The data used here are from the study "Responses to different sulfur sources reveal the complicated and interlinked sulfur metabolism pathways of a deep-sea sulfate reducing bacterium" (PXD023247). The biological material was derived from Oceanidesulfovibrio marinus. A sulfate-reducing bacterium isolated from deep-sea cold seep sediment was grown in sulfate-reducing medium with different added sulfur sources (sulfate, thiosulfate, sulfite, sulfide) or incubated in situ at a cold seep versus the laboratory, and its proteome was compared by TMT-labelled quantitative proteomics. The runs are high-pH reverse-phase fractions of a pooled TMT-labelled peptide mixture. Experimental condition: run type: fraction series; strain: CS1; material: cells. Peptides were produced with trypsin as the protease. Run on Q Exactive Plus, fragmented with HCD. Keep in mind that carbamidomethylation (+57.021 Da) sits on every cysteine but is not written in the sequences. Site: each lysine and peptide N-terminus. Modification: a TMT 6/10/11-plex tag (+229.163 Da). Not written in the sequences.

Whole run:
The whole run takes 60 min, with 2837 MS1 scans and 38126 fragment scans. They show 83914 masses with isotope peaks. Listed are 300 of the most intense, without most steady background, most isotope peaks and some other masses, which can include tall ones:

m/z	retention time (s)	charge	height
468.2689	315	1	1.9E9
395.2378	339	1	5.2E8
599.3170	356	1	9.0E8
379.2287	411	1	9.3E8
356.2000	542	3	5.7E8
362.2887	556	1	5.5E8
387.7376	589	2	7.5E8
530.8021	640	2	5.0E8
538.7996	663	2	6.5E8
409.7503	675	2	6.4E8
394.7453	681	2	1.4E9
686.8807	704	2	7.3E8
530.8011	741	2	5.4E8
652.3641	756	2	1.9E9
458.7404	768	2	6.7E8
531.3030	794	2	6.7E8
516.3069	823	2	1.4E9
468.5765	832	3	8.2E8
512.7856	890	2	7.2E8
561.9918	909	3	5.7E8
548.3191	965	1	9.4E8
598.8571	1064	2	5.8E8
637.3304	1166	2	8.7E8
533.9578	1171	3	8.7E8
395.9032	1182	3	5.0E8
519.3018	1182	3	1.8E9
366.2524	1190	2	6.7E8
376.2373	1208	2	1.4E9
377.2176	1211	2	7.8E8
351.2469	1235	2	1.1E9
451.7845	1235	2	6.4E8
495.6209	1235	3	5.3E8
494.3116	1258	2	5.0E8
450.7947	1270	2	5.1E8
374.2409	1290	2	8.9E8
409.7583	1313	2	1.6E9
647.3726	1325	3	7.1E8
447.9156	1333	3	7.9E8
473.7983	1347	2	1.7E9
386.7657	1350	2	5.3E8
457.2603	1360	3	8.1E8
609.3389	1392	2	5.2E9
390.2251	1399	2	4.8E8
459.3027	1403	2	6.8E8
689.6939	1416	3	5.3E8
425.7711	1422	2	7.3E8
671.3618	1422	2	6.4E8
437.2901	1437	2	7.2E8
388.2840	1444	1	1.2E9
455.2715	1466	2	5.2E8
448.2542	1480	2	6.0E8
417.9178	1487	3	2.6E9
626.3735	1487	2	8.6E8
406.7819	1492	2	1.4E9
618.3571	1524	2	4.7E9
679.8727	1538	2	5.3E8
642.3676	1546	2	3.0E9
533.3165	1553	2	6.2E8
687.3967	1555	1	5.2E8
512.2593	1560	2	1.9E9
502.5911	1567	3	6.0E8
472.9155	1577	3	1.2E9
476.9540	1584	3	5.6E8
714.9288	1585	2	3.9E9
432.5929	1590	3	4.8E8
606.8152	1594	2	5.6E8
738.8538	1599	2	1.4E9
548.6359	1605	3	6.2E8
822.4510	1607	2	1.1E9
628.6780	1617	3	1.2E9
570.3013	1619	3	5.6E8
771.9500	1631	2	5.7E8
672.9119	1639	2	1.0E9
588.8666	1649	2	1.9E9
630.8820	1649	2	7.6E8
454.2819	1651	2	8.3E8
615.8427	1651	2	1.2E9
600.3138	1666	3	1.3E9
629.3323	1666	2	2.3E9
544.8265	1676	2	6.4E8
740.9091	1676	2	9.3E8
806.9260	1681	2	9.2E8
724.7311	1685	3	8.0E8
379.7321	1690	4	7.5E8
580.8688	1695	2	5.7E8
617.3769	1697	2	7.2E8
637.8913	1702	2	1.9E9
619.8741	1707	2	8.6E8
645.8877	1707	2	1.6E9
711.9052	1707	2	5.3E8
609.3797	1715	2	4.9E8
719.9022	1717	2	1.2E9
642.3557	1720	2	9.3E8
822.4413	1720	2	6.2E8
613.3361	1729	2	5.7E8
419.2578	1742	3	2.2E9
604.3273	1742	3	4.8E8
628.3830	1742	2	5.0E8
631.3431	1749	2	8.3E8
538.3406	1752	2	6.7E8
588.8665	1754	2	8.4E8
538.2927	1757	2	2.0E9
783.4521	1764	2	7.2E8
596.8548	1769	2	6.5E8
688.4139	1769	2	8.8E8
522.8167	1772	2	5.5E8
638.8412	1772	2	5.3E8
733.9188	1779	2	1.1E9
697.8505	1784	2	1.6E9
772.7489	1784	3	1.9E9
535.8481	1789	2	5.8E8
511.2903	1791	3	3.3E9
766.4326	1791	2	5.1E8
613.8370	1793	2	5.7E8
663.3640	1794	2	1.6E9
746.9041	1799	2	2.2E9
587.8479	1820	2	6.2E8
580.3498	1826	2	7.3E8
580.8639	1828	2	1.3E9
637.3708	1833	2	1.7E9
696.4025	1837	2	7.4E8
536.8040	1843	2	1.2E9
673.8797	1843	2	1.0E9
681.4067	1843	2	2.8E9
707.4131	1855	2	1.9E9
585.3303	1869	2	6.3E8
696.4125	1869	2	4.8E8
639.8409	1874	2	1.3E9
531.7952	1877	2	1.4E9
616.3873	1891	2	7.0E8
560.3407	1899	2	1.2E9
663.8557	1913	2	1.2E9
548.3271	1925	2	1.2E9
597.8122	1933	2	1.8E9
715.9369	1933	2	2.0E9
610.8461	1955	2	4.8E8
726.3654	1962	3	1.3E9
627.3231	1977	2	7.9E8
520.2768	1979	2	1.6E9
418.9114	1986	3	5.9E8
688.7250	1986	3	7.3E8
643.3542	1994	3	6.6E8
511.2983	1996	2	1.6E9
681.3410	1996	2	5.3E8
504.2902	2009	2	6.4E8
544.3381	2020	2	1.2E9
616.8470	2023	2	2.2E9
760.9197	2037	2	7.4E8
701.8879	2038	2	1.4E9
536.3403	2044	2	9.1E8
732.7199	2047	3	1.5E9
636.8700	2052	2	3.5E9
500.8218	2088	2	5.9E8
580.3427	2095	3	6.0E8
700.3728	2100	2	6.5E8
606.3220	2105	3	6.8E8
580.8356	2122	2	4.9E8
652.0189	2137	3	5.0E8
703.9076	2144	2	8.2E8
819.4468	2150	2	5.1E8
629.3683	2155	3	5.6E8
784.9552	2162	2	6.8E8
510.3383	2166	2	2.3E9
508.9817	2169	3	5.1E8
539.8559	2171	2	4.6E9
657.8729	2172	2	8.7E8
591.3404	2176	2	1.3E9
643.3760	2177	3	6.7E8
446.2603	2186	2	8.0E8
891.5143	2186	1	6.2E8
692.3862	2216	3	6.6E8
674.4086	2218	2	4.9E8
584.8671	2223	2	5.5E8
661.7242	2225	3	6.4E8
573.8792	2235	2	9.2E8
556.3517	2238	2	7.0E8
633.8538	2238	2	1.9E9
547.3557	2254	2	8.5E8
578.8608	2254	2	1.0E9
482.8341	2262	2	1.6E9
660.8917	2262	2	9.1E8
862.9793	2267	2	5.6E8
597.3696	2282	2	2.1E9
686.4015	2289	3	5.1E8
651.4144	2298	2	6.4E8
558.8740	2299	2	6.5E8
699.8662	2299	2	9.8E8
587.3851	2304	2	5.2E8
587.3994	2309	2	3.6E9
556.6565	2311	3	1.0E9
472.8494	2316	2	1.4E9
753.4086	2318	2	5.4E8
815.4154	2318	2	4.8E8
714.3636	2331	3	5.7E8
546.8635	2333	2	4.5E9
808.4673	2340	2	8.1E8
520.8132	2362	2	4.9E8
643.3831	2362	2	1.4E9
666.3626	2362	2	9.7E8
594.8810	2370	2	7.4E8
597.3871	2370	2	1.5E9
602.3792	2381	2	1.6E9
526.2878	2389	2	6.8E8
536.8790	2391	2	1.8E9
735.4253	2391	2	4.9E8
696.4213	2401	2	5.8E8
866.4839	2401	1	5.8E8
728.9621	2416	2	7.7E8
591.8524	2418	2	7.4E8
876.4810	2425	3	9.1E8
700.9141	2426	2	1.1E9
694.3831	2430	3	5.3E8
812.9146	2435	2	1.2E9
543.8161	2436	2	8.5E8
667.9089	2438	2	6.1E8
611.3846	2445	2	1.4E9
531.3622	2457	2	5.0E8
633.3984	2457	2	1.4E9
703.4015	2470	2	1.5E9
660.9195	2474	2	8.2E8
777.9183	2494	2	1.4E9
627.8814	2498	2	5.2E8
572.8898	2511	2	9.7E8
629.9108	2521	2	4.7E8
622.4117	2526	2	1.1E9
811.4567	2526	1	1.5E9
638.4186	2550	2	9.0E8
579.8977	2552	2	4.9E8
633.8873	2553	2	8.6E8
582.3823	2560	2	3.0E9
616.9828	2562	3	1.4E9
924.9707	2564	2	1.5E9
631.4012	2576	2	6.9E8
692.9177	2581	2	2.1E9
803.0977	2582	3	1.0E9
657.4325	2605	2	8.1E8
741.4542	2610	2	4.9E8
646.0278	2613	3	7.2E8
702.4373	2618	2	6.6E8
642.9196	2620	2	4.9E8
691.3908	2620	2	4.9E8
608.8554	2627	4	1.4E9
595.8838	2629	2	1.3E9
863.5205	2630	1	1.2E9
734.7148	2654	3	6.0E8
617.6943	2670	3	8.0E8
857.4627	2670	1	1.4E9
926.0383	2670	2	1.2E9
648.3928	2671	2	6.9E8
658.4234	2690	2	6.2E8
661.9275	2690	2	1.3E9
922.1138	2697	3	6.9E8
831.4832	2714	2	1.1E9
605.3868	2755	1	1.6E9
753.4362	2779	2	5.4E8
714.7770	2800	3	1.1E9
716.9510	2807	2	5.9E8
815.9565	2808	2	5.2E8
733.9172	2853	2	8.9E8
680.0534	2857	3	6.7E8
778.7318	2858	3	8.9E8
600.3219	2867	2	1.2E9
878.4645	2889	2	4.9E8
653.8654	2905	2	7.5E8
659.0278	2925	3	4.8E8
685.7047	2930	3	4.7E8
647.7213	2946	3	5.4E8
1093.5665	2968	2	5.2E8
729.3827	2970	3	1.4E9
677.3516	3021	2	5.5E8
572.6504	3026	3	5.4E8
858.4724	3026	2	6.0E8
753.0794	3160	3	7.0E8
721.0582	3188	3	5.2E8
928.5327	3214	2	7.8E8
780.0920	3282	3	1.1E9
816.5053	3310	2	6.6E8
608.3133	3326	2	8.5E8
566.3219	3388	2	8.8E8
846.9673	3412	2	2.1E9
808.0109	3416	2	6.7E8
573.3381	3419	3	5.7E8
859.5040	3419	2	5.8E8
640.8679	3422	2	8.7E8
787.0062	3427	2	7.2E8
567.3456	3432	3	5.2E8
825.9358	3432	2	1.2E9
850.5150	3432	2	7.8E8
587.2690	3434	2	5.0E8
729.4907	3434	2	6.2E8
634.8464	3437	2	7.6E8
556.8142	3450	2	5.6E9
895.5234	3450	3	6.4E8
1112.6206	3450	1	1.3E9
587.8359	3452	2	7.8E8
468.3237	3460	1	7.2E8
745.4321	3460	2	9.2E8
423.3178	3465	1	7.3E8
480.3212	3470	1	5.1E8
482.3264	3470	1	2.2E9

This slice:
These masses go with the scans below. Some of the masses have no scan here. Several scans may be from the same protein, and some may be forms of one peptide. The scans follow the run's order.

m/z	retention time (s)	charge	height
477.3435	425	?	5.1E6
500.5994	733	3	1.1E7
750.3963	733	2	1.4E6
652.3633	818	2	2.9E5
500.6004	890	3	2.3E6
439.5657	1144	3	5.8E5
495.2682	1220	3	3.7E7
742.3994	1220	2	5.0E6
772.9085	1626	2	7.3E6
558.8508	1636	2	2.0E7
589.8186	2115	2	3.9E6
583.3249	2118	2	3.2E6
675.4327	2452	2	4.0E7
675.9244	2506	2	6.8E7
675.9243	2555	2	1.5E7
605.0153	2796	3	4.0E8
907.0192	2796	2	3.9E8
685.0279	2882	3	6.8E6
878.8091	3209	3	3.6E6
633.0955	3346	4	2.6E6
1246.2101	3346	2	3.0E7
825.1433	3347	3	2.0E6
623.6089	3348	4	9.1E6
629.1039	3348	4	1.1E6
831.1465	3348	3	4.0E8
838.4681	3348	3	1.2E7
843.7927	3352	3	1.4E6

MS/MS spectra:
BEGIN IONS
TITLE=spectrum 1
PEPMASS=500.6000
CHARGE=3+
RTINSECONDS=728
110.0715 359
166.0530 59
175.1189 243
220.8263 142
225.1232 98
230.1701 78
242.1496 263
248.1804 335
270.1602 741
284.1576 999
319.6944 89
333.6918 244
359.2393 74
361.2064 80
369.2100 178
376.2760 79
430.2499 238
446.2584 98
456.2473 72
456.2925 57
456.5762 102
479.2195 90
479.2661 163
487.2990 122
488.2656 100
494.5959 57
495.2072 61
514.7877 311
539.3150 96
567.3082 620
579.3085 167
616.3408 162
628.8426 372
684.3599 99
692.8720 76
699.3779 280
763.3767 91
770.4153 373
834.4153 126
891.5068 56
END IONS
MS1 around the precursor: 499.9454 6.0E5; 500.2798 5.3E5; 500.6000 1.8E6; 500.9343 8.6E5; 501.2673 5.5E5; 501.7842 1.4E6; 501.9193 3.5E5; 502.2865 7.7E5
Fragment matches:
ion	m/z
b3^2	284.1576
b3	567.3082
y7-CH4SO	770.4153
immonium H	110.0715
y6-CH4SO	699.3779
b4^2	333.6918
y1	175.1189
b2	430.2499
b5^2	369.2100
parent-CH4SO^3	479.2661
y5	616.3408
y7	834.4153
y4	487.2990
a3	539.3150
y6	763.3767
cleaved tag	230.1701
y3	359.2393
parent-H2O^3	494.5959
Proposed sequence: EAHVAM(ox)EQALR
Probability: 99%
Source protein: 1,4-dihydroxy-6-naphtoate synthase (mqnD, A0ABX6NHB3)

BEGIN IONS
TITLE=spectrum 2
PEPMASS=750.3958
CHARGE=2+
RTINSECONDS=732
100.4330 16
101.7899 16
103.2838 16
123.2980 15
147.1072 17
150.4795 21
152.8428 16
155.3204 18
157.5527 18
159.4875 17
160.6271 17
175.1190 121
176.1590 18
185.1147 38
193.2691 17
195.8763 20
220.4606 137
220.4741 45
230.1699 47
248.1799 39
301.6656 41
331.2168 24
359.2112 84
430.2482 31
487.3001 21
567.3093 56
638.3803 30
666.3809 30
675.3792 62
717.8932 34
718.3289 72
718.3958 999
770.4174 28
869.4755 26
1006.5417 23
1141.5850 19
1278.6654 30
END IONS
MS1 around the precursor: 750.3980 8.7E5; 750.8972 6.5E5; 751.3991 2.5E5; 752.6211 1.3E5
The same neutral mass as scan 1, at another charge and at about the same time. Recurring here: scan 1's b2, b3, y1 and y4.
Fragment matches:
ion	m/z
parent-CH4SO^2	718.3958
y1	175.1190
b1	359.2112
b3	567.3093
cleaved tag	230.1699
b2	430.2482
a4	638.3803
b4	666.3809
y7-CH4SO	770.4174
a1	331.2168
y9-CH4SO	1006.5417
y4	487.3001
y10	1141.5850
Proposed sequence: EAHVAM(ox)EQALR
Probability: 99%
Source protein: 1,4-dihydroxy-6-naphtoate synthase (mqnD, A0ABX6NHB3)

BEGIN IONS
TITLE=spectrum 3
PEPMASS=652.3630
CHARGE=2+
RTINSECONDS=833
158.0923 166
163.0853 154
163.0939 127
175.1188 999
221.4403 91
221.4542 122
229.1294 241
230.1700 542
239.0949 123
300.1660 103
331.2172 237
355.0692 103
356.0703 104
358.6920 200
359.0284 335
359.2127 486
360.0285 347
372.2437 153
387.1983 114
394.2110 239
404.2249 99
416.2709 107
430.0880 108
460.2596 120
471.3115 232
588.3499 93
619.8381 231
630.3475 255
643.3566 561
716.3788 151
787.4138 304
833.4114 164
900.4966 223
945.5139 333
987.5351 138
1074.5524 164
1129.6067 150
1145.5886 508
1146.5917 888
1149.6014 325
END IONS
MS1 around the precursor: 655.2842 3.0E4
Fragment matches:
ion	m/z
y1	175.1188
parent-H2O^2	643.3566
cleaved tag	230.1700
b1	359.2127
y9	945.5139
b5	787.4138
y2-NH3	229.1294
a1	331.2172
b6	900.4966
y1-NH3	158.0923
b4	716.3788
b9	1129.6067
b7	987.5351
b2	460.2596
y4-NH3	387.1983
y3-NH3	300.1660
y4	404.2249
y6	588.3499
Proposed sequence: ETQQALSAAR
Probability: 99%
Source protein: histidine kinase (E8L03_09910, A0ABX6NGQ6)

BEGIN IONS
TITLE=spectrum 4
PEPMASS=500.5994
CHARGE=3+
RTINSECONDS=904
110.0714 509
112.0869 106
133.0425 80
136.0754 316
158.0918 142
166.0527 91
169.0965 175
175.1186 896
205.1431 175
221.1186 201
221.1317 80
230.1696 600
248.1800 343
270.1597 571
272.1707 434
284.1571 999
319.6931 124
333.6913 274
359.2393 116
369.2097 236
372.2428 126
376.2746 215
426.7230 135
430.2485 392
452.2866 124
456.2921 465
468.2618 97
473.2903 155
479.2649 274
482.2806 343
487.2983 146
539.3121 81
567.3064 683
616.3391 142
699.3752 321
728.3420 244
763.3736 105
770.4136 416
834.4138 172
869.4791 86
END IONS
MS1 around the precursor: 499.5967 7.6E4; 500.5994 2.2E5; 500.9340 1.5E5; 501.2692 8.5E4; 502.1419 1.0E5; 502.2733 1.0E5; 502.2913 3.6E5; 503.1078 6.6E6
The same neutral mass as scan 2, at another charge, but 3 min later. The peaks in common include that scan's b2, b3, y1 and y4.
Fragment matches:
ion	m/z
b3^2	284.1571
y1	175.1186
b3	567.3064
cleaved tag	230.1696
immonium H	110.0714
y7-CH4SO	770.4136
b2	430.2485
y6-CH4SO	699.3752
parent-CH4SO^3	479.2649
b4^2	333.6913
b5^2	369.2097
y7	834.4138
y4	487.2983
y1-NH3	158.0918
y5	616.3391
y3	359.2393
immonium R-NH3	112.0869
y6	763.3736
y8-CH4SO	869.4791
a3	539.3121
Proposed sequence: EAHVAM(ox)EQALR
Probability: 99%
Source protein: 1,4-dihydroxy-6-naphtoate synthase (mqnD, A0ABX6NHB3)

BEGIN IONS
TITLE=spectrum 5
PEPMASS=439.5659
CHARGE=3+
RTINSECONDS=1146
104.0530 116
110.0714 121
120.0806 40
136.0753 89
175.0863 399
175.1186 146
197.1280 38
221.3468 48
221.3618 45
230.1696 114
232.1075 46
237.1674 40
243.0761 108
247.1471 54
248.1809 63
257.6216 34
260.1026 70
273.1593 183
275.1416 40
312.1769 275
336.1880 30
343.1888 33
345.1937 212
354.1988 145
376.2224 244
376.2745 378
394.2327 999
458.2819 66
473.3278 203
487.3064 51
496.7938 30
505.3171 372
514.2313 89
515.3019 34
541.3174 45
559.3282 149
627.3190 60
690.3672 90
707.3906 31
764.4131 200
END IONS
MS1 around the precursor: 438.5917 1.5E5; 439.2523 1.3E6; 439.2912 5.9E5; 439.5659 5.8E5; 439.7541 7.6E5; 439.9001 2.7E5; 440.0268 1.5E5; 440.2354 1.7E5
Fragment matches:
ion	m/z
y2	312.1769
b3	559.3282
y1	175.1186
immonium H	110.0714
immonium M	104.0530
cleaved tag	230.1696
b4	690.3672
y4	514.2313
b2	458.2819
y5	627.3190
b3-H2O	541.3174
y4^2	257.6216
Proposed sequence: EVTMISDHR
Probability: 99%
Source protein: Thiol peroxidase (E8L03_05080, A0ABX6NCN0)

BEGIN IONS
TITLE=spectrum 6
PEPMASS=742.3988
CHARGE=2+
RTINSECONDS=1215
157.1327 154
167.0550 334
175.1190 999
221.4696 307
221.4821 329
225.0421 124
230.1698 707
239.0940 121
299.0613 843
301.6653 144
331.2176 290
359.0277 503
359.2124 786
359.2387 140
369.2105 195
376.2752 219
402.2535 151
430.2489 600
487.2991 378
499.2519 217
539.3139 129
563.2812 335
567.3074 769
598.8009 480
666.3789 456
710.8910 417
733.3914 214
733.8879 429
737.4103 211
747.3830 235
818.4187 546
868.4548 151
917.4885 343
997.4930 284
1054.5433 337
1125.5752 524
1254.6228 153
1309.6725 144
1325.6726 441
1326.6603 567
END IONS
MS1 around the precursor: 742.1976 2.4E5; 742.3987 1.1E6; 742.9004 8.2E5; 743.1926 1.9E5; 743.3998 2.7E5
Relative to scan 4, the neutral mass is about 15.99 Da lighter. The peaks in common include scan 4's b2, b3, b5^2, y1, y3 and y4. Moved by the same mass: that scan's y6 to 747.3830, y7 to 818.4187.
Fragment matches:
ion	m/z
y1	175.1190
b1	359.2124
b3	567.3074
cleaved tag	230.1698
b2	430.2489
y7	818.4187
b9^2	598.8009
b4	666.3789
parent-NH3^2	733.8879
y4	487.2991
y8	917.4885
y9	1054.5433
b8^2	563.2812
a1	331.2176
b7	997.4930
y6	747.3830
b7^2	499.2519
parent-H2O^2	733.3914
b5	737.4103
b5^2	369.2105
b6	868.4548
a2	402.2535
b10	1309.6725
y3	359.2387
a3	539.3139
Proposed sequence: EAHVAMEQALR
Probability: 99%
Source protein: 1,4-dihydroxy-6-naphtoate synthase (mqnD, A0ABX6NHB3)

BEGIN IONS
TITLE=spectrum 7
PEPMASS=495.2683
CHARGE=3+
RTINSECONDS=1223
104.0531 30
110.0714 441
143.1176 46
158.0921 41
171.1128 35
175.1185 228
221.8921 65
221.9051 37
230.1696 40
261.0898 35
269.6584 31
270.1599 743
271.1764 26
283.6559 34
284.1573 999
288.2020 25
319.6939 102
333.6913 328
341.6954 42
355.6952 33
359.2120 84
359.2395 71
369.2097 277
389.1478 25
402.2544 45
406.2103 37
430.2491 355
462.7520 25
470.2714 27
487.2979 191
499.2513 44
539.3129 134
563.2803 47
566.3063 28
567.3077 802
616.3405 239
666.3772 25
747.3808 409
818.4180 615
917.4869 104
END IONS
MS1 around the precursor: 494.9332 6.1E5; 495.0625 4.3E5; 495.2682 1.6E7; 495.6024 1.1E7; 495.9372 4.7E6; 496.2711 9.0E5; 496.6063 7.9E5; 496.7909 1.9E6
The same neutral mass as scan 6, at another charge and at about the same time. Recurring here: that scan's b7^2, b8^2, y1, y3, y4, y6, y7 and y8.
Fragment matches:
ion	m/z
b3^2	284.1573
b3	567.3077
y7	818.4180
immonium H	110.0714
y6	747.3808
b2	430.2491
b4^2	333.6913
b5^2	369.2097
y5	616.3405
y1	175.1185
y4	487.2979
a3	539.3129
y8	917.4869
b1	359.2120
y3	359.2395
b8^2	563.2803
internal VA-CO	143.1176
a2	402.2544
b7^2	499.2513
y1-NH3	158.0921
cleaved tag	230.1696
internal VA	171.1128
internal ME	261.0898
immonium M	104.0531
y4-NH3	470.2714
y2-NH3	271.1764
b4	666.3772
y2	288.2020
internal MEQ	389.1478
Proposed sequence: EAHVAMEQALR
Probability: 99%
Source protein: 1,4-dihydroxy-6-naphtoate synthase (mqnD, A0ABX6NHB3)

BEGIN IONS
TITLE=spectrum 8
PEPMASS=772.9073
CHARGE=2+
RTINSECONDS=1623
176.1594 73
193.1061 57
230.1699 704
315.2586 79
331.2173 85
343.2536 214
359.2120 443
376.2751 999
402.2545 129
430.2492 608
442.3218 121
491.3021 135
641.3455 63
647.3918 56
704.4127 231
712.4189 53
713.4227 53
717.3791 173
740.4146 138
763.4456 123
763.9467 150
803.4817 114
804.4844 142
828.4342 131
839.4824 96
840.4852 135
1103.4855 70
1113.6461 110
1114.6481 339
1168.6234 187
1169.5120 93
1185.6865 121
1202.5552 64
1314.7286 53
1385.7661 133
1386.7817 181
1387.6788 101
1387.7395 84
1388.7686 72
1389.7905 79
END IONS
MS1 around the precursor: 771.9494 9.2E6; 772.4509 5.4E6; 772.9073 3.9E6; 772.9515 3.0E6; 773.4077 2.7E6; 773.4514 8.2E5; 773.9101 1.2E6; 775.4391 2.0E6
Fragment matches:
ion	m/z
y1	376.2751
cleaved tag	230.1699
b1	343.2536
b4	717.3791
y2	491.3021
y5	828.4342
b2	442.3218
a1	315.2586
y7	1103.4855
y8	1202.5552
Proposed sequence: LVCDSYSDK
Probability: 99%
Source protein: histidine kinase (E8L03_09910, A0ABX6NGQ6)
Probably co-isolated: EAPNVVGGVDK/2 at m/z 771.95, with b2 430.2492, b4 641.3455, y4 647.3918, y5 704.4127, b5 740.4146, y6 803.4817, b6 839.4824, y9 1113.6461

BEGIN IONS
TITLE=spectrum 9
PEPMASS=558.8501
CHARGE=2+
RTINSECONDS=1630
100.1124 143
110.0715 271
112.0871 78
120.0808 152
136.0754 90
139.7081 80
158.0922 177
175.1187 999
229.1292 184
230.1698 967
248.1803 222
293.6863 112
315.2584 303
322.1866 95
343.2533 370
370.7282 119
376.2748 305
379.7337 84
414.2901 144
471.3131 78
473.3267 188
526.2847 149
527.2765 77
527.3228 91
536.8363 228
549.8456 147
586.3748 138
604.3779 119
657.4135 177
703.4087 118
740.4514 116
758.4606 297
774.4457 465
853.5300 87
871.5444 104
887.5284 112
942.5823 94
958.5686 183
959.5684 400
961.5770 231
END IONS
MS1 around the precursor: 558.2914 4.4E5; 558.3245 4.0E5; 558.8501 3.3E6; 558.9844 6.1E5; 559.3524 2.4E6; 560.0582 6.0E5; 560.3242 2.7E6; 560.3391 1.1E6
Fragment matches:
ion	m/z
y1	175.1187
cleaved tag	230.1698
y8	774.4457
b1	343.2533
a1	315.2584
b6	758.4606
y2-NH3	229.1292
b5	657.4135
y1-NH3	158.0922
parent-H2O^2	549.8456
b2	414.2901
b4	586.3748
y7	703.4087
b6-H2O	740.4514
b7	871.5444
b8	942.5823
b7-H2O	853.5300
immonium R-NH3	112.0871
Proposed sequence: IATAATLAR
Probability: 99%
Source protein: Ribose-phosphate diphosphokinase (prs, A0ABX6NJJ6)

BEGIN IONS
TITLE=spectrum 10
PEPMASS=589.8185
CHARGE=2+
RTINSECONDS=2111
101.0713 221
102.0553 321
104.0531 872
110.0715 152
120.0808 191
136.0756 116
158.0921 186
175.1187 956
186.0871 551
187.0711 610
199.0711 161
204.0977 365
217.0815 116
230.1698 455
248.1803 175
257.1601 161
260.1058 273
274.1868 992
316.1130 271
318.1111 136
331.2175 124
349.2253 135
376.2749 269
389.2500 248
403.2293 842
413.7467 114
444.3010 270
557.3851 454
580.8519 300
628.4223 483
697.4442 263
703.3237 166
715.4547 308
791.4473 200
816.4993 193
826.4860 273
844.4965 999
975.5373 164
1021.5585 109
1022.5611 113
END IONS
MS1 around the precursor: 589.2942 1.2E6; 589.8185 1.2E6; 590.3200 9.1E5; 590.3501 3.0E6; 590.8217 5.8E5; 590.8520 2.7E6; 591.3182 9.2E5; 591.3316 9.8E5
Fragment matches:
ion	m/z
b6	844.4965
immonium M	104.0531
y2-NH3	187.0711
y2-H2O	186.0871
b4	628.4223
cleaved tag	230.1698
b3	557.3851
y2	204.0977
immonium E	102.0553
b5	715.4547
b6-H2O	826.4860
b2	444.3010
b5-H2O	697.4442
immonium Q	101.0713
a6	816.4993
b7	975.5373
y3-NH3	318.1111
b1	331.2175
Proposed sequence: TILASEMQG
Probability: 99%
Source protein: Ribose-phosphate diphosphokinase (prs, A0ABX6NJJ6)

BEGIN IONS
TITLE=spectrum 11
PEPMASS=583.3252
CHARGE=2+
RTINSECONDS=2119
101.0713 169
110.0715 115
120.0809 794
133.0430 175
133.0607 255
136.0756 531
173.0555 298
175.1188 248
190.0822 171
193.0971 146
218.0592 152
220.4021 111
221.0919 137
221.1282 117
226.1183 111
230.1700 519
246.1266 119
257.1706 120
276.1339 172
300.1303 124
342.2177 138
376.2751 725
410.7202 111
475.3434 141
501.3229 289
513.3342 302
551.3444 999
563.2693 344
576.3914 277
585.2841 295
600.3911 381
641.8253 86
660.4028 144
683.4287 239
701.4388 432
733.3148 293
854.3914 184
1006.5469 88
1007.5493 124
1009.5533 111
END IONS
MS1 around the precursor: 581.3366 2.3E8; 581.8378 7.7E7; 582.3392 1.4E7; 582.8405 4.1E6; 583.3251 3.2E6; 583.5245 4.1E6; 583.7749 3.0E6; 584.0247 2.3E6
Fragment matches:
ion	m/z
immonium F	120.0809
cleaved tag	230.1700
b5	701.4388
b4	600.3911
y2-NH3	173.0555
b3	501.3229
y1	133.0607
b5-H2O	683.4287
y2	190.0822
immonium Q	101.0713
y3-H2O	300.1303
Proposed sequence: TGLVTFQGN
Probability: 99%
Source protein: Thiol peroxidase (E8L03_05080, A0ABX6NCN0)

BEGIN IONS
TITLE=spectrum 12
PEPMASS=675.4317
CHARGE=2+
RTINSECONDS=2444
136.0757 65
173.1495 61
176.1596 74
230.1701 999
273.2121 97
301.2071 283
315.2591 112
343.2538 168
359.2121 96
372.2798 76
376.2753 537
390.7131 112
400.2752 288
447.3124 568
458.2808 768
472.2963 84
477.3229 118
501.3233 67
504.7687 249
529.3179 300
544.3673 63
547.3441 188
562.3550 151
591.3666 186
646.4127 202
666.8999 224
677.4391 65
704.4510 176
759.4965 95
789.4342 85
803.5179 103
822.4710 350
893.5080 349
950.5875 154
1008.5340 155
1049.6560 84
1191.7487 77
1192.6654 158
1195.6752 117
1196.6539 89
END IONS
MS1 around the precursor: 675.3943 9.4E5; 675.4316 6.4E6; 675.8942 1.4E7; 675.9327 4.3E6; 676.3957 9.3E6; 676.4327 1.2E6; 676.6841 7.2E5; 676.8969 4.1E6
Fragment matches:
ion	m/z
cleaved tag	230.1701
y1	376.2753
b2	400.2752
b1	301.2071
b4	646.4127
b3	547.3441
y3	591.3666
y4	704.4510
y6	950.5875
y2	477.3229
y5	803.5179
a1	273.2121
b5	759.4965
y7	1049.6560
a2	372.2798
Proposed sequence: AVFVINTK
Probability: 99%
Source protein: Thiol peroxidase (E8L03_05080, A0ABX6NCN0)
Probably co-isolated: LDAPYWK/2 at m/z 675.89, with b2 458.2808, b3 529.3179, y2 562.3550, b5 789.4342, y4 822.4710, y5 893.5080, y6 1008.5340

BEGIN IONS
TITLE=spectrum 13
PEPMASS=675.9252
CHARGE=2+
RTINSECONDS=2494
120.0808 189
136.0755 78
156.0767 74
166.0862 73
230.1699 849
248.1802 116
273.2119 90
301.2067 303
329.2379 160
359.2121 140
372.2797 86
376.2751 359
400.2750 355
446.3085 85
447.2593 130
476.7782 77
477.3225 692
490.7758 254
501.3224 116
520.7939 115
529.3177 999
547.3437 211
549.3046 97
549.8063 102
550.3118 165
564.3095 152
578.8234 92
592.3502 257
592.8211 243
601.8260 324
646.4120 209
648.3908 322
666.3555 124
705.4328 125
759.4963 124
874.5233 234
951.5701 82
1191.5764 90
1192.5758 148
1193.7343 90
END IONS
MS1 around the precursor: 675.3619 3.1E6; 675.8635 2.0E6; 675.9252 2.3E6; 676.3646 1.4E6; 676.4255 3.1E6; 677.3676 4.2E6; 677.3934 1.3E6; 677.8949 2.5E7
Relative to scan 12, the neutral mass is about 0.99 Da heavier. Recurring here: that scan's b1, b2, b3, b4, b5, y1 and y2. Moved by the same mass: that scan's y3 to 592.3502, y4 to 705.4328, y6 to 951.5701.
Fragment matches:
ion	m/z
cleaved tag	230.1699
y2	477.3225
y1	376.2751
b2	400.2750
b1	301.2067
y3	592.3502
b6	874.5233
b3	547.3437
b4	646.4120
immonium F	120.0808
y4	705.4328
b5	759.4963
a1	273.2119
a2	372.2797
y6	951.5701
Proposed sequence: AVFVIN(deam)TK
Probability: 99%
Source protein: Thiol peroxidase (E8L03_05080, A0ABX6NCN0)

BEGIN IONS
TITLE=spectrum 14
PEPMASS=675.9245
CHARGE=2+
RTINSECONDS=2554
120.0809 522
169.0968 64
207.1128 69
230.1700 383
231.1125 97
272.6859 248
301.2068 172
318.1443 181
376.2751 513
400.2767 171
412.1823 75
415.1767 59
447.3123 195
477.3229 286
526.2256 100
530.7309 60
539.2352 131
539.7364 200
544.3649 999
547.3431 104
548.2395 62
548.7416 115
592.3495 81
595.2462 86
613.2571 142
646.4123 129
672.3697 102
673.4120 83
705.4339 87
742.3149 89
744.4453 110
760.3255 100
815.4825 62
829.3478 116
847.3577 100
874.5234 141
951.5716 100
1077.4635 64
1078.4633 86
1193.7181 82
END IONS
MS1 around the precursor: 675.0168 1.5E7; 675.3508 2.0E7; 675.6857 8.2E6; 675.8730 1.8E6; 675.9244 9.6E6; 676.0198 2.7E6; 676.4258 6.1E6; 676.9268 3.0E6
Same precursor as scan 13. Shared peaks include that scan's b3, b4, b6, y1, y2, y3, y4 and y6.
Fragment matches:
ion	m/z
immonium F	120.0809
y1	376.2751
cleaved tag	230.1700
y2	477.3229
b1	301.2068
b2	400.2767
b6	874.5234
b4	646.4123
b3	547.3431
y6	951.5716
y4	705.4339
y3	592.3495
Proposed sequence: AVFVIN(deam)TK
Probability: 99%
Source protein: Thiol peroxidase (E8L03_05080, A0ABX6NCN0)

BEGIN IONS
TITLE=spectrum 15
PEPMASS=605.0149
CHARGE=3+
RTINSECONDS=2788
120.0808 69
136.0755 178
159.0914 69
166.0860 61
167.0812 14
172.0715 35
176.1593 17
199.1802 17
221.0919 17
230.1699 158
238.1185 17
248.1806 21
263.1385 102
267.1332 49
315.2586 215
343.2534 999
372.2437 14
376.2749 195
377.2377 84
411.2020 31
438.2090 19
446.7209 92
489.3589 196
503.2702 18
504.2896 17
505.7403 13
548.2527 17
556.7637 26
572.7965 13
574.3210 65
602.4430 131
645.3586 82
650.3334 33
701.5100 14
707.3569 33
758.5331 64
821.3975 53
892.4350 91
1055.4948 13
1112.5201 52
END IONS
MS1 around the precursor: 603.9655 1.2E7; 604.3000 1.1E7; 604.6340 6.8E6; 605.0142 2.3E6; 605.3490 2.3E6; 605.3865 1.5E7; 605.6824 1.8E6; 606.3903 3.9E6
Fragment matches:
ion	m/z
y2	489.3589
y1	376.2749
immonium Y	136.0755
cleaved tag	230.1699
y3	602.4430
b7	892.4350
immonium F	120.0808
y5	758.5331
b6	821.3975
b9	1112.5201
b4	650.3334
b5	707.3569
b3	503.2702
y4	701.5100
b8	1055.4948
Proposed sequence: DASFGNAYGVLIK
Probability: 99%
Source protein: Thiol peroxidase (E8L03_05080, A0ABX6NCN0)

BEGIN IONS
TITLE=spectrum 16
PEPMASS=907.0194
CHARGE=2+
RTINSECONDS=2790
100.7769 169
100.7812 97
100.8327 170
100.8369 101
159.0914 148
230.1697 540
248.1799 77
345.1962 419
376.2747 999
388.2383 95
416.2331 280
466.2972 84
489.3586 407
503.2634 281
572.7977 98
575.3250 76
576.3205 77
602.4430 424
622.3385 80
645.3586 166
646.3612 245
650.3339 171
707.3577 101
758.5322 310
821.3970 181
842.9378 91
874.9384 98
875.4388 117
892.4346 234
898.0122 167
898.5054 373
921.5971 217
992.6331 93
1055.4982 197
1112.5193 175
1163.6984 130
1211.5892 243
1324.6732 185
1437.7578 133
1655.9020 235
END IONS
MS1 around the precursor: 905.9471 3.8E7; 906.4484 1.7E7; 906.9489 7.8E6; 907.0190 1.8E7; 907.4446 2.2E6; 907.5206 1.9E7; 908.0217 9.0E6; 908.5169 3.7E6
Same neutral mass as scan 15, at another charge and at about the same time. Recurring here: that scan's b6, b7, b8, b9, y1, y2, y3 and y5.
Fragment matches:
ion	m/z
y1	376.2747
cleaved tag	230.1697
y3	602.4430
b1	345.1962
y2	489.3586
parent-NH3^2	898.5054
y5	758.5322
b3	503.2634
b2	416.2331
b10	1211.5892
b7	892.4346
y6	921.5971
b8	1055.4982
b11	1324.6732
b6	821.3970
b9	1112.5193
b4	650.3339
parent-H2O^2	898.0122
b12	1437.7578
y9	1163.6984
b5	707.3577
a2	388.2383
y7	992.6331
a4	622.3385
Proposed sequence: DASFGNAYGVLIK
Probability: 99%
Source protein: Thiol peroxidase (E8L03_05080, A0ABX6NCN0)

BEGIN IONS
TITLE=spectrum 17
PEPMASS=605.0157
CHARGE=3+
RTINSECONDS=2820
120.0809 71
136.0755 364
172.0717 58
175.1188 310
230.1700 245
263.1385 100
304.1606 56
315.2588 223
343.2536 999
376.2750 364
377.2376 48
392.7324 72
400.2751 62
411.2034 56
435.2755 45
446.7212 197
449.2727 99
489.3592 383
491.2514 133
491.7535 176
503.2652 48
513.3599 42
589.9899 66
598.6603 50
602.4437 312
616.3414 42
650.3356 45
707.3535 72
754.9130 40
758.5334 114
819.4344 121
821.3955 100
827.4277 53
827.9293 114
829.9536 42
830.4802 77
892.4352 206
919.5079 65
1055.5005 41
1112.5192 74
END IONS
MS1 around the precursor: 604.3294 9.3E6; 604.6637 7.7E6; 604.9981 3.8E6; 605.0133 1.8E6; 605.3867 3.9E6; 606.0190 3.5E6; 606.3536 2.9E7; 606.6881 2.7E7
The same neutral mass as scan 16, in a different charge state and at about the same time. Shared peaks include that scan's b6, b7, b8, b9, y1, y2, y3 and y5.
Fragment matches:
ion	m/z
y2	489.3592
immonium Y	136.0755
y1	376.2750
y3	602.4437
cleaved tag	230.1700
b7	892.4352
y5	758.5334
b6	821.3955
b9	1112.5192
b5	707.3535
immonium F	120.0809
b3	503.2652
b4	650.3356
b8	1055.5005
Proposed sequence: DASFGNAYGVLIK
Probability: 99%
Source protein: Thiol peroxidase (E8L03_05080, A0ABX6NCN0)

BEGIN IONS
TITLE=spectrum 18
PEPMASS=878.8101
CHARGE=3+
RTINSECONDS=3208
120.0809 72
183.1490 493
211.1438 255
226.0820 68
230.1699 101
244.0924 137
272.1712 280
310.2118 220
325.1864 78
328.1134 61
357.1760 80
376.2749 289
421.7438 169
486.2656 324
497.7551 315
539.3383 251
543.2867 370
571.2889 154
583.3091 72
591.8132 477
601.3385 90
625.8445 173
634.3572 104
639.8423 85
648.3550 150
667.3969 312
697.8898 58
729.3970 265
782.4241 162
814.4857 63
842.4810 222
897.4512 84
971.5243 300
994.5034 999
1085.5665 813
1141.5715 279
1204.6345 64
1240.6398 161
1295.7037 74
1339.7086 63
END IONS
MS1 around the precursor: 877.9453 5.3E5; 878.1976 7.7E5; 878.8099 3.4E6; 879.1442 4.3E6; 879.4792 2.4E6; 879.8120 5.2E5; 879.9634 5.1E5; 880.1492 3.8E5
Fragment matches:
ion	m/z
y7	994.5034
b7	1085.5665
internal PI-CO	183.1490
y7^2	497.7551
y4	667.3969
b6	971.5243
y1	376.2749
y8	1141.5715
b4	729.3970
internal PI	211.1438
y2	539.3383
b5	842.4810
internal PIV	310.2118
y5	782.4241
y9	1240.6398
y8^2	571.2889
internal EN	244.0924
cleaved tag	230.1699
b3	601.3385
y6	897.4512
internal LEN	357.1760
internal NPI	325.1864
b9	1295.7037
immonium F	120.0809
internal EN-H2O	226.0820
a5	814.4857
y10	1339.7086
internal PDD	328.1134
Proposed sequence: EIEQLENPIVVFPDDGAYK
Probability: 99%
Source protein: Ribose-phosphate diphosphokinase (prs, A0ABX6NJJ6)

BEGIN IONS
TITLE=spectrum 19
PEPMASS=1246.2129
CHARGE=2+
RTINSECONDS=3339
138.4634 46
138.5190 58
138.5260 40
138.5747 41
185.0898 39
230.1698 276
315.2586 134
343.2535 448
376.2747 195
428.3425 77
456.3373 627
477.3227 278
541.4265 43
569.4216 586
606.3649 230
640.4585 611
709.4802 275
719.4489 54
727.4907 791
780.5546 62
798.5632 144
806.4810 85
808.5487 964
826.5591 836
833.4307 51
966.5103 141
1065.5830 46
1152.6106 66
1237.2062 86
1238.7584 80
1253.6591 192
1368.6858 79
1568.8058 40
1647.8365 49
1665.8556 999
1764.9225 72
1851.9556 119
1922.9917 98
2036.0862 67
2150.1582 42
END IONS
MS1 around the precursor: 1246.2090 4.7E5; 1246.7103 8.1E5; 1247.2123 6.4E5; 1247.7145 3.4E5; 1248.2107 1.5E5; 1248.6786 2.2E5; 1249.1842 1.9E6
Fragment matches:
ion	m/z
y13	1665.8556
b6-H2O	808.5487
b6	826.5591
b5	727.4907
b2	456.3373
b4	640.4585
b3	569.4216
b1	343.2535
y2	477.3227
cleaved tag	230.1698
b5-H2O	709.4802
y3	606.3649
y1	376.2747
y9	1253.6591
a6	798.5632
y6	966.5103
a1	315.2586
y15	1851.9556
y16	1922.9917
parent-H2O^2	1237.2062
y5	806.4810
b10	1238.7584
y10	1368.6858
a2	428.3425
y14	1764.9225
y17	2036.0862
y8	1152.6106
y4	719.4489
y13^2	833.4307
y13-H2O	1647.8365
y7	1065.5830
a3	541.4265
y12	1568.8058
internal PS	185.0898
Proposed sequence: LIIASVPSLDTSVCSIETK
Probability: 80%
Not ruled out: LIIASVPSLDTSVCSLETK (confidence 20%)
The sequence fits with Ile and with Leu.
Source protein: Thiol peroxidase (E8L03_05080, A0ABX6NCN0)

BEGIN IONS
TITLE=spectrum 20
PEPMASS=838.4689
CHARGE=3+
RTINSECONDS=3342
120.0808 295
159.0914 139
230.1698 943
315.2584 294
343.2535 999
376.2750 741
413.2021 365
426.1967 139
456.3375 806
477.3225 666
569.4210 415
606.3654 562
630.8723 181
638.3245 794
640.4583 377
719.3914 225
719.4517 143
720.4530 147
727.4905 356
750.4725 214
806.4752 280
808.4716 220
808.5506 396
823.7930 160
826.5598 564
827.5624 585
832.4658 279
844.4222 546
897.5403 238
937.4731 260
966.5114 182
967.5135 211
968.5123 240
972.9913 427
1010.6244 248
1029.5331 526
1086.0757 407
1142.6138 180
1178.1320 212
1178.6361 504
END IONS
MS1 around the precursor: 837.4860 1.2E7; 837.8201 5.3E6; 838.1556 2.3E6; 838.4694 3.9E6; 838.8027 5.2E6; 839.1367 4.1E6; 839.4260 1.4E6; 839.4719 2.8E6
Fragment matches:
ion	m/z
b1	343.2535
cleaved tag	230.1698
b2	456.3375
y1	376.2750
y2	477.3225
b6+i	827.5624
b6	826.5598
y3	606.3654
y13^2	844.4222
y17^2	1029.5331
y16^2	972.9913
b3	569.4210
y18^2	1086.0757
b6-H2O	808.5506
b4	640.4583
b5	727.4905
a1	315.2584
y5	806.4752
parent-H2O^3	832.4658
y15^2	937.4731
y6+2i	968.5123
y6+i	967.5135
y6	966.5114
y4	719.4517
Proposed sequence: LIIASVPSLDTSVCSIETK, carrying a sodium ion in place of a proton (+21.982 Da) at an undetermined site
Probability: 85%
Source protein: Thiol peroxidase (E8L03_05080, A0ABX6NCN0)

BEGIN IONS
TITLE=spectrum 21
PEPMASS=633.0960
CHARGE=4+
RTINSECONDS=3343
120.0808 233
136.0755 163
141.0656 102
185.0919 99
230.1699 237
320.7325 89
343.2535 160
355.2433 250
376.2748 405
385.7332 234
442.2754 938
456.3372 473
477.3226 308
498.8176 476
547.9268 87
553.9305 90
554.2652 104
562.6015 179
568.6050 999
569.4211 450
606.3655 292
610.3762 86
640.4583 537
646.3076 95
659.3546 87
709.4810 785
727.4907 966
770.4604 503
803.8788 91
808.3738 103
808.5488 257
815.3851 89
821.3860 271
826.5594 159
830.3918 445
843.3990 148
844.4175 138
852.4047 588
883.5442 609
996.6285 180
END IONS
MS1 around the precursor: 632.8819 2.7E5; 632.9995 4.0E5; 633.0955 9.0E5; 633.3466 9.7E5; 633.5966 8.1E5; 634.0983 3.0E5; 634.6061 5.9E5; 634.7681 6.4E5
Fragment matches: nothing assigned
Proposed sequence: not identified

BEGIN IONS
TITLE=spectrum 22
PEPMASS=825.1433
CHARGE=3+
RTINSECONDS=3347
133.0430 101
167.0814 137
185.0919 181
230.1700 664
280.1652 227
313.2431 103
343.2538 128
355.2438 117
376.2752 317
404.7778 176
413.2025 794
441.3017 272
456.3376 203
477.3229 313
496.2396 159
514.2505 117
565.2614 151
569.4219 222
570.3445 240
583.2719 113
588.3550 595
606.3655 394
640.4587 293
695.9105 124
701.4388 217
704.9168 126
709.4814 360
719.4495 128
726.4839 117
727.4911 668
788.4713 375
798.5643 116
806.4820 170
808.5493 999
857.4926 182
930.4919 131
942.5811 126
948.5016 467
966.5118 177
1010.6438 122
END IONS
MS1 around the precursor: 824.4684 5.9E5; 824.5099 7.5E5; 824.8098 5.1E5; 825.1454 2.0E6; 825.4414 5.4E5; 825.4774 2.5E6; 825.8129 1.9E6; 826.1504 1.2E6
Fragment matches:
ion	m/z
b6-H2O	808.5493
internal PSLD	413.2025
b5	727.4911
cleaved tag	230.1700
y3-H2O	588.3550
y6	948.5016
y3	606.3655
y5	788.4713
b5-H2O	709.4814
y1	376.2752
y2	477.3229
b4	640.4587
b3	569.4219
y4-H2O	701.4388
b2	456.3376
internal PS	185.0919
internal PS-H2O	167.0814
y6-H2O	930.4919
b1	343.2538
y4	719.4495
b8	1010.6438
internal PSLDT	514.2505
immonium C(cam)	133.0430
Proposed sequence: LIIASVPSLDTSVCS(-h2o)IETK
Probability: 20%
Not ruled out: LIIASVPSLDTSVCSIE(-h2o)TK (confidence 15%); LIIASVPSLDT(-h2o)SVCSIETK (confidence 15%); LIIASVPSLDTS(-h2o)VCSIETK (confidence 15%)
Localization is not certain.
Source protein: Thiol peroxidase (E8L03_05080, A0ABX6NCN0), if the peptide is right

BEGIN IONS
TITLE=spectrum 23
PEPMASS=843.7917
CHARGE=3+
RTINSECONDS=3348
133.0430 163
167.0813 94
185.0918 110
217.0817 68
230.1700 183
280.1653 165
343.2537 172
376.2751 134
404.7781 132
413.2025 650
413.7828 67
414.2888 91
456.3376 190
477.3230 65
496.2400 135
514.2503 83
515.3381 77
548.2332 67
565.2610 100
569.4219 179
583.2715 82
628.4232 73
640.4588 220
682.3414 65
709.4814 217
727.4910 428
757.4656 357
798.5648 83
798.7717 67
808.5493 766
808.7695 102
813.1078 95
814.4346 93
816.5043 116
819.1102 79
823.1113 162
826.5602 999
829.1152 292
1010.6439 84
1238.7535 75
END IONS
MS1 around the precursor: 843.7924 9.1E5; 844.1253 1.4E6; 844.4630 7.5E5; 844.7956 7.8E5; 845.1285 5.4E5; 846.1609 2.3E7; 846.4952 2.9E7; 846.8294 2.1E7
Against scan 20, this peptide measures about 15.97 Da heavier. Shared peaks include that scan's b1, b2, b3, b4, b5, b6, y1 and y2.
Fragment matches:
ion	m/z
b6	826.5602
b6-H2O	808.5493
internal PSLD	413.2025
b5	727.4910
b4	640.4588
b5-H2O	709.4814
b2	456.3376
cleaved tag	230.1700
b3	569.4219
b1	343.2537
immonium C(cam)	133.0430
y1	376.2751
internal PS	185.0918
internal PS-H2O	167.0813
b8	1010.6439
internal PSLDT	514.2503
a6	798.5648
b10	1238.7535
internal DT	217.0817
y2	477.3230
Proposed sequence: LIIASVPSLDTSVCSIETK + a calcium ion in place of two protons (+37.947 Da) (site open)
Probability: 85%
Source protein: Thiol peroxidase (E8L03_05080, A0ABX6NCN0)

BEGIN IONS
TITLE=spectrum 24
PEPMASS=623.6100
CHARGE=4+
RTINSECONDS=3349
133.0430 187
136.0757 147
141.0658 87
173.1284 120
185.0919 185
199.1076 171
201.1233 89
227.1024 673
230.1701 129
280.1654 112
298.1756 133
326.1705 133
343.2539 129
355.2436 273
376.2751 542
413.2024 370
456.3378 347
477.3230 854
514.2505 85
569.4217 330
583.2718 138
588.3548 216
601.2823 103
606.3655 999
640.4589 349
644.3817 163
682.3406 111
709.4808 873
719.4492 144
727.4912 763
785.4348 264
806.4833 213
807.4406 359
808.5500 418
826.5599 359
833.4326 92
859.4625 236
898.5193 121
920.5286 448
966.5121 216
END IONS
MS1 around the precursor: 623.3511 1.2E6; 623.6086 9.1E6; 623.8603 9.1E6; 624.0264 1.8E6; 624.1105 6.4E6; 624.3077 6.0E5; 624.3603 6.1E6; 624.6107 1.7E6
Against scan 20, this peptide measures about 21.97 Da lighter. Recurring here: that scan's b5, b6, y1, y2, y3, y4, y5 and y6. Moved by the same mass, divided by the ion's charge: that scan's y13^2 to 833.4326.
Fragment matches:
ion	m/z
y3	606.3655
b5-H2O	709.4808
y2	477.3230
b5	727.4912
y1	376.2751
b6-H2O	808.5500
internal PSLD	413.2024
b6	826.5599
b4	640.4589
b2	456.3378
b3	569.4217
y3-H2O	588.3548
y6	966.5121
y5	806.4833
immonium C(cam)	133.0430
internal PS	185.0919
y4	719.4492
internal PSL	298.1756
cleaved tag	230.1701
b1	343.2539
internal SL-CO	173.1284
internal PSL-H2O	280.1654
internal PSLDTS	601.2823
y13^2	833.4326
internal SL	201.1233
internal PSLDT	514.2505
Proposed sequence: LIIASVPSLDTSVCSIETK
Probability: 80%
Not ruled out: LIIASVPSLDTSVCSLETK (confidence 20%)
The sequence fits with Ile and with Leu.
Source protein: Thiol peroxidase (E8L03_05080, A0ABX6NCN0)

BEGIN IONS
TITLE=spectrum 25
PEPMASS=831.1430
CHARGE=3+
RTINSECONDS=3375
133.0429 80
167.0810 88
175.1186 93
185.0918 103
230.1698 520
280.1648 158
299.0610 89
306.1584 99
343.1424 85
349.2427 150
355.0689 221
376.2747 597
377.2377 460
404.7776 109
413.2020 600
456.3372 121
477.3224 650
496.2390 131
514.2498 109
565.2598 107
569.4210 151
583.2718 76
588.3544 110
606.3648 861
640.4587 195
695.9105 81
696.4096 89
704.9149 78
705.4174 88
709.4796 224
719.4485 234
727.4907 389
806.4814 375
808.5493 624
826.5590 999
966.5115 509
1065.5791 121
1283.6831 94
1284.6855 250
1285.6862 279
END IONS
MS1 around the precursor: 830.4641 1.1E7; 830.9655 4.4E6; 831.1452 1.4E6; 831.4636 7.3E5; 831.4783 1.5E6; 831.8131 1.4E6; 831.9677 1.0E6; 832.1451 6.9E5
Compared with scan 20, this peptide measures about 21.98 Da lighter. Recurring here: that scan's b5, b6, y1, y2, y3, y4, y5 and y6.
Fragment matches:
ion	m/z
b6	826.5590
y3	606.3648
y2	477.3224
b6-H2O	808.5493
internal PSLD	413.2020
y1	376.2747
cleaved tag	230.1698
y6	966.5115
b5	727.4907
y5	806.4814
y4	719.4485
b5-H2O	709.4796
b4	640.4587
b3	569.4210
y7	1065.5791
b2	456.3372
y3-H2O	588.3544
internal PSLDT	514.2498
internal PS	185.0918
internal PS-H2O	167.0810
immonium C(cam)	133.0429
Proposed sequence: LIIASVPSLDTSVCSIETK
Probability: 80%
Not ruled out: LIIASVPSLDTSVCSLETK (confidence 20%)
The sequence fits with Ile and with Leu.
Source protein: Thiol peroxidase (E8L03_05080, A0ABX6NCN0)

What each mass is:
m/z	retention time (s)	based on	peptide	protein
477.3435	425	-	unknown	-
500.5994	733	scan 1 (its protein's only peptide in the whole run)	EAHVAM(ox)EQALR	mqnD (rests on one peptide)
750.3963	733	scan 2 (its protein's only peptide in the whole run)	EAHVAM(ox)EQALR	mqnD (rests on one peptide)
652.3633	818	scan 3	ETQQALSAAR	histidine kinase (A0ABX6NGQ6)
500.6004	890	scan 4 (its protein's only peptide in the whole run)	EAHVAM(ox)EQALR	mqnD (rests on one peptide)
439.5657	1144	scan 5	EVTMISDHR	Thiol peroxidase (A0ABX6NCN0)
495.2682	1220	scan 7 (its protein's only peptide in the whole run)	EAHVAMEQALR	mqnD (rests on one peptide)
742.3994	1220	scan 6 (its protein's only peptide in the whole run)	EAHVAMEQALR	mqnD (rests on one peptide)
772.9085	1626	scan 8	LVCDSYSDK	histidine kinase (A0ABX6NGQ6)
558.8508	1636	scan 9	IATAATLAR	prs
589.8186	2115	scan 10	TILASEMQG	prs
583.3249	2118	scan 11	TGLVTFQGN	Thiol peroxidase (A0ABX6NCN0)
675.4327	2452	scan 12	AVFVINTK	Thiol peroxidase (A0ABX6NCN0)
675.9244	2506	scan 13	AVFVIN(deam)TK	Thiol peroxidase (A0ABX6NCN0)
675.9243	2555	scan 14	AVFVIN(deam)TK	Thiol peroxidase (A0ABX6NCN0)
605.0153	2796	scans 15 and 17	DASFGNAYGVLIK	Thiol peroxidase (A0ABX6NCN0)
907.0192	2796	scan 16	DASFGNAYGVLIK	Thiol peroxidase (A0ABX6NCN0)
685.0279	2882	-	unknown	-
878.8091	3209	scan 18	EIEQLENPIVVFPDDGAYK	prs
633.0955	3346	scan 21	unknown	-
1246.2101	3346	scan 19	LIIASVPSLDTSVCSIETK (I or L uncertain)	Thiol peroxidase (A0ABX6NCN0)
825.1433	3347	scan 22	LIIASVPSLDTSVCS(-h2o)IETK (only a guess)	Thiol peroxidase (A0ABX6NCN0), if the peptide is right
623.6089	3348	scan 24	LIIASVPSLDTSVCSIETK (I or L uncertain)	Thiol peroxidase (A0ABX6NCN0)
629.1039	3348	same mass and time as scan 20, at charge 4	LIIASVPSLDTSVCSIETK, carrying a sodium ion in place of a proton (+21.982 Da) at an undetermined site	Thiol peroxidase (A0ABX6NCN0)
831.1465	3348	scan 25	LIIASVPSLDTSVCSIETK (I or L uncertain)	Thiol peroxidase (A0ABX6NCN0)
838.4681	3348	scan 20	LIIASVPSLDTSVCSIETK with a sodium ion in place of a proton (+21.982 Da); the site is not settled	Thiol peroxidase (A0ABX6NCN0)
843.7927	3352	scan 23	LIIASVPSLDTSVCSIETK + a calcium ion in place of two protons (+37.947 Da) (site open)	Thiol peroxidase (A0ABX6NCN0)

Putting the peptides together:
- Scans 3 and 8: 2 peptides of histidine kinase (E8L03_09910, A0ABX6NGQ6). These scans cover residues 278-287 and 378-386 of its 544 residues.
- Scans 5, 11, 12, 13, 14, 15, 16, 17, 19, 20, 23, 24 and 25: 5 peptides of Thiol peroxidase (E8L03_05080, A0ABX6NCN0). These scans cover residues 5-13, 51-69, 106-127 and 135-142 of its 171 residues. Scan 22 may belong here too.
- Scans 9, 10 and 18: 3 peptides of Ribose-phosphate diphosphokinase (prs, A0ABX6NJJ6). These scans cover residues 105-113, 160-178 and 298-306 of its 306 residues.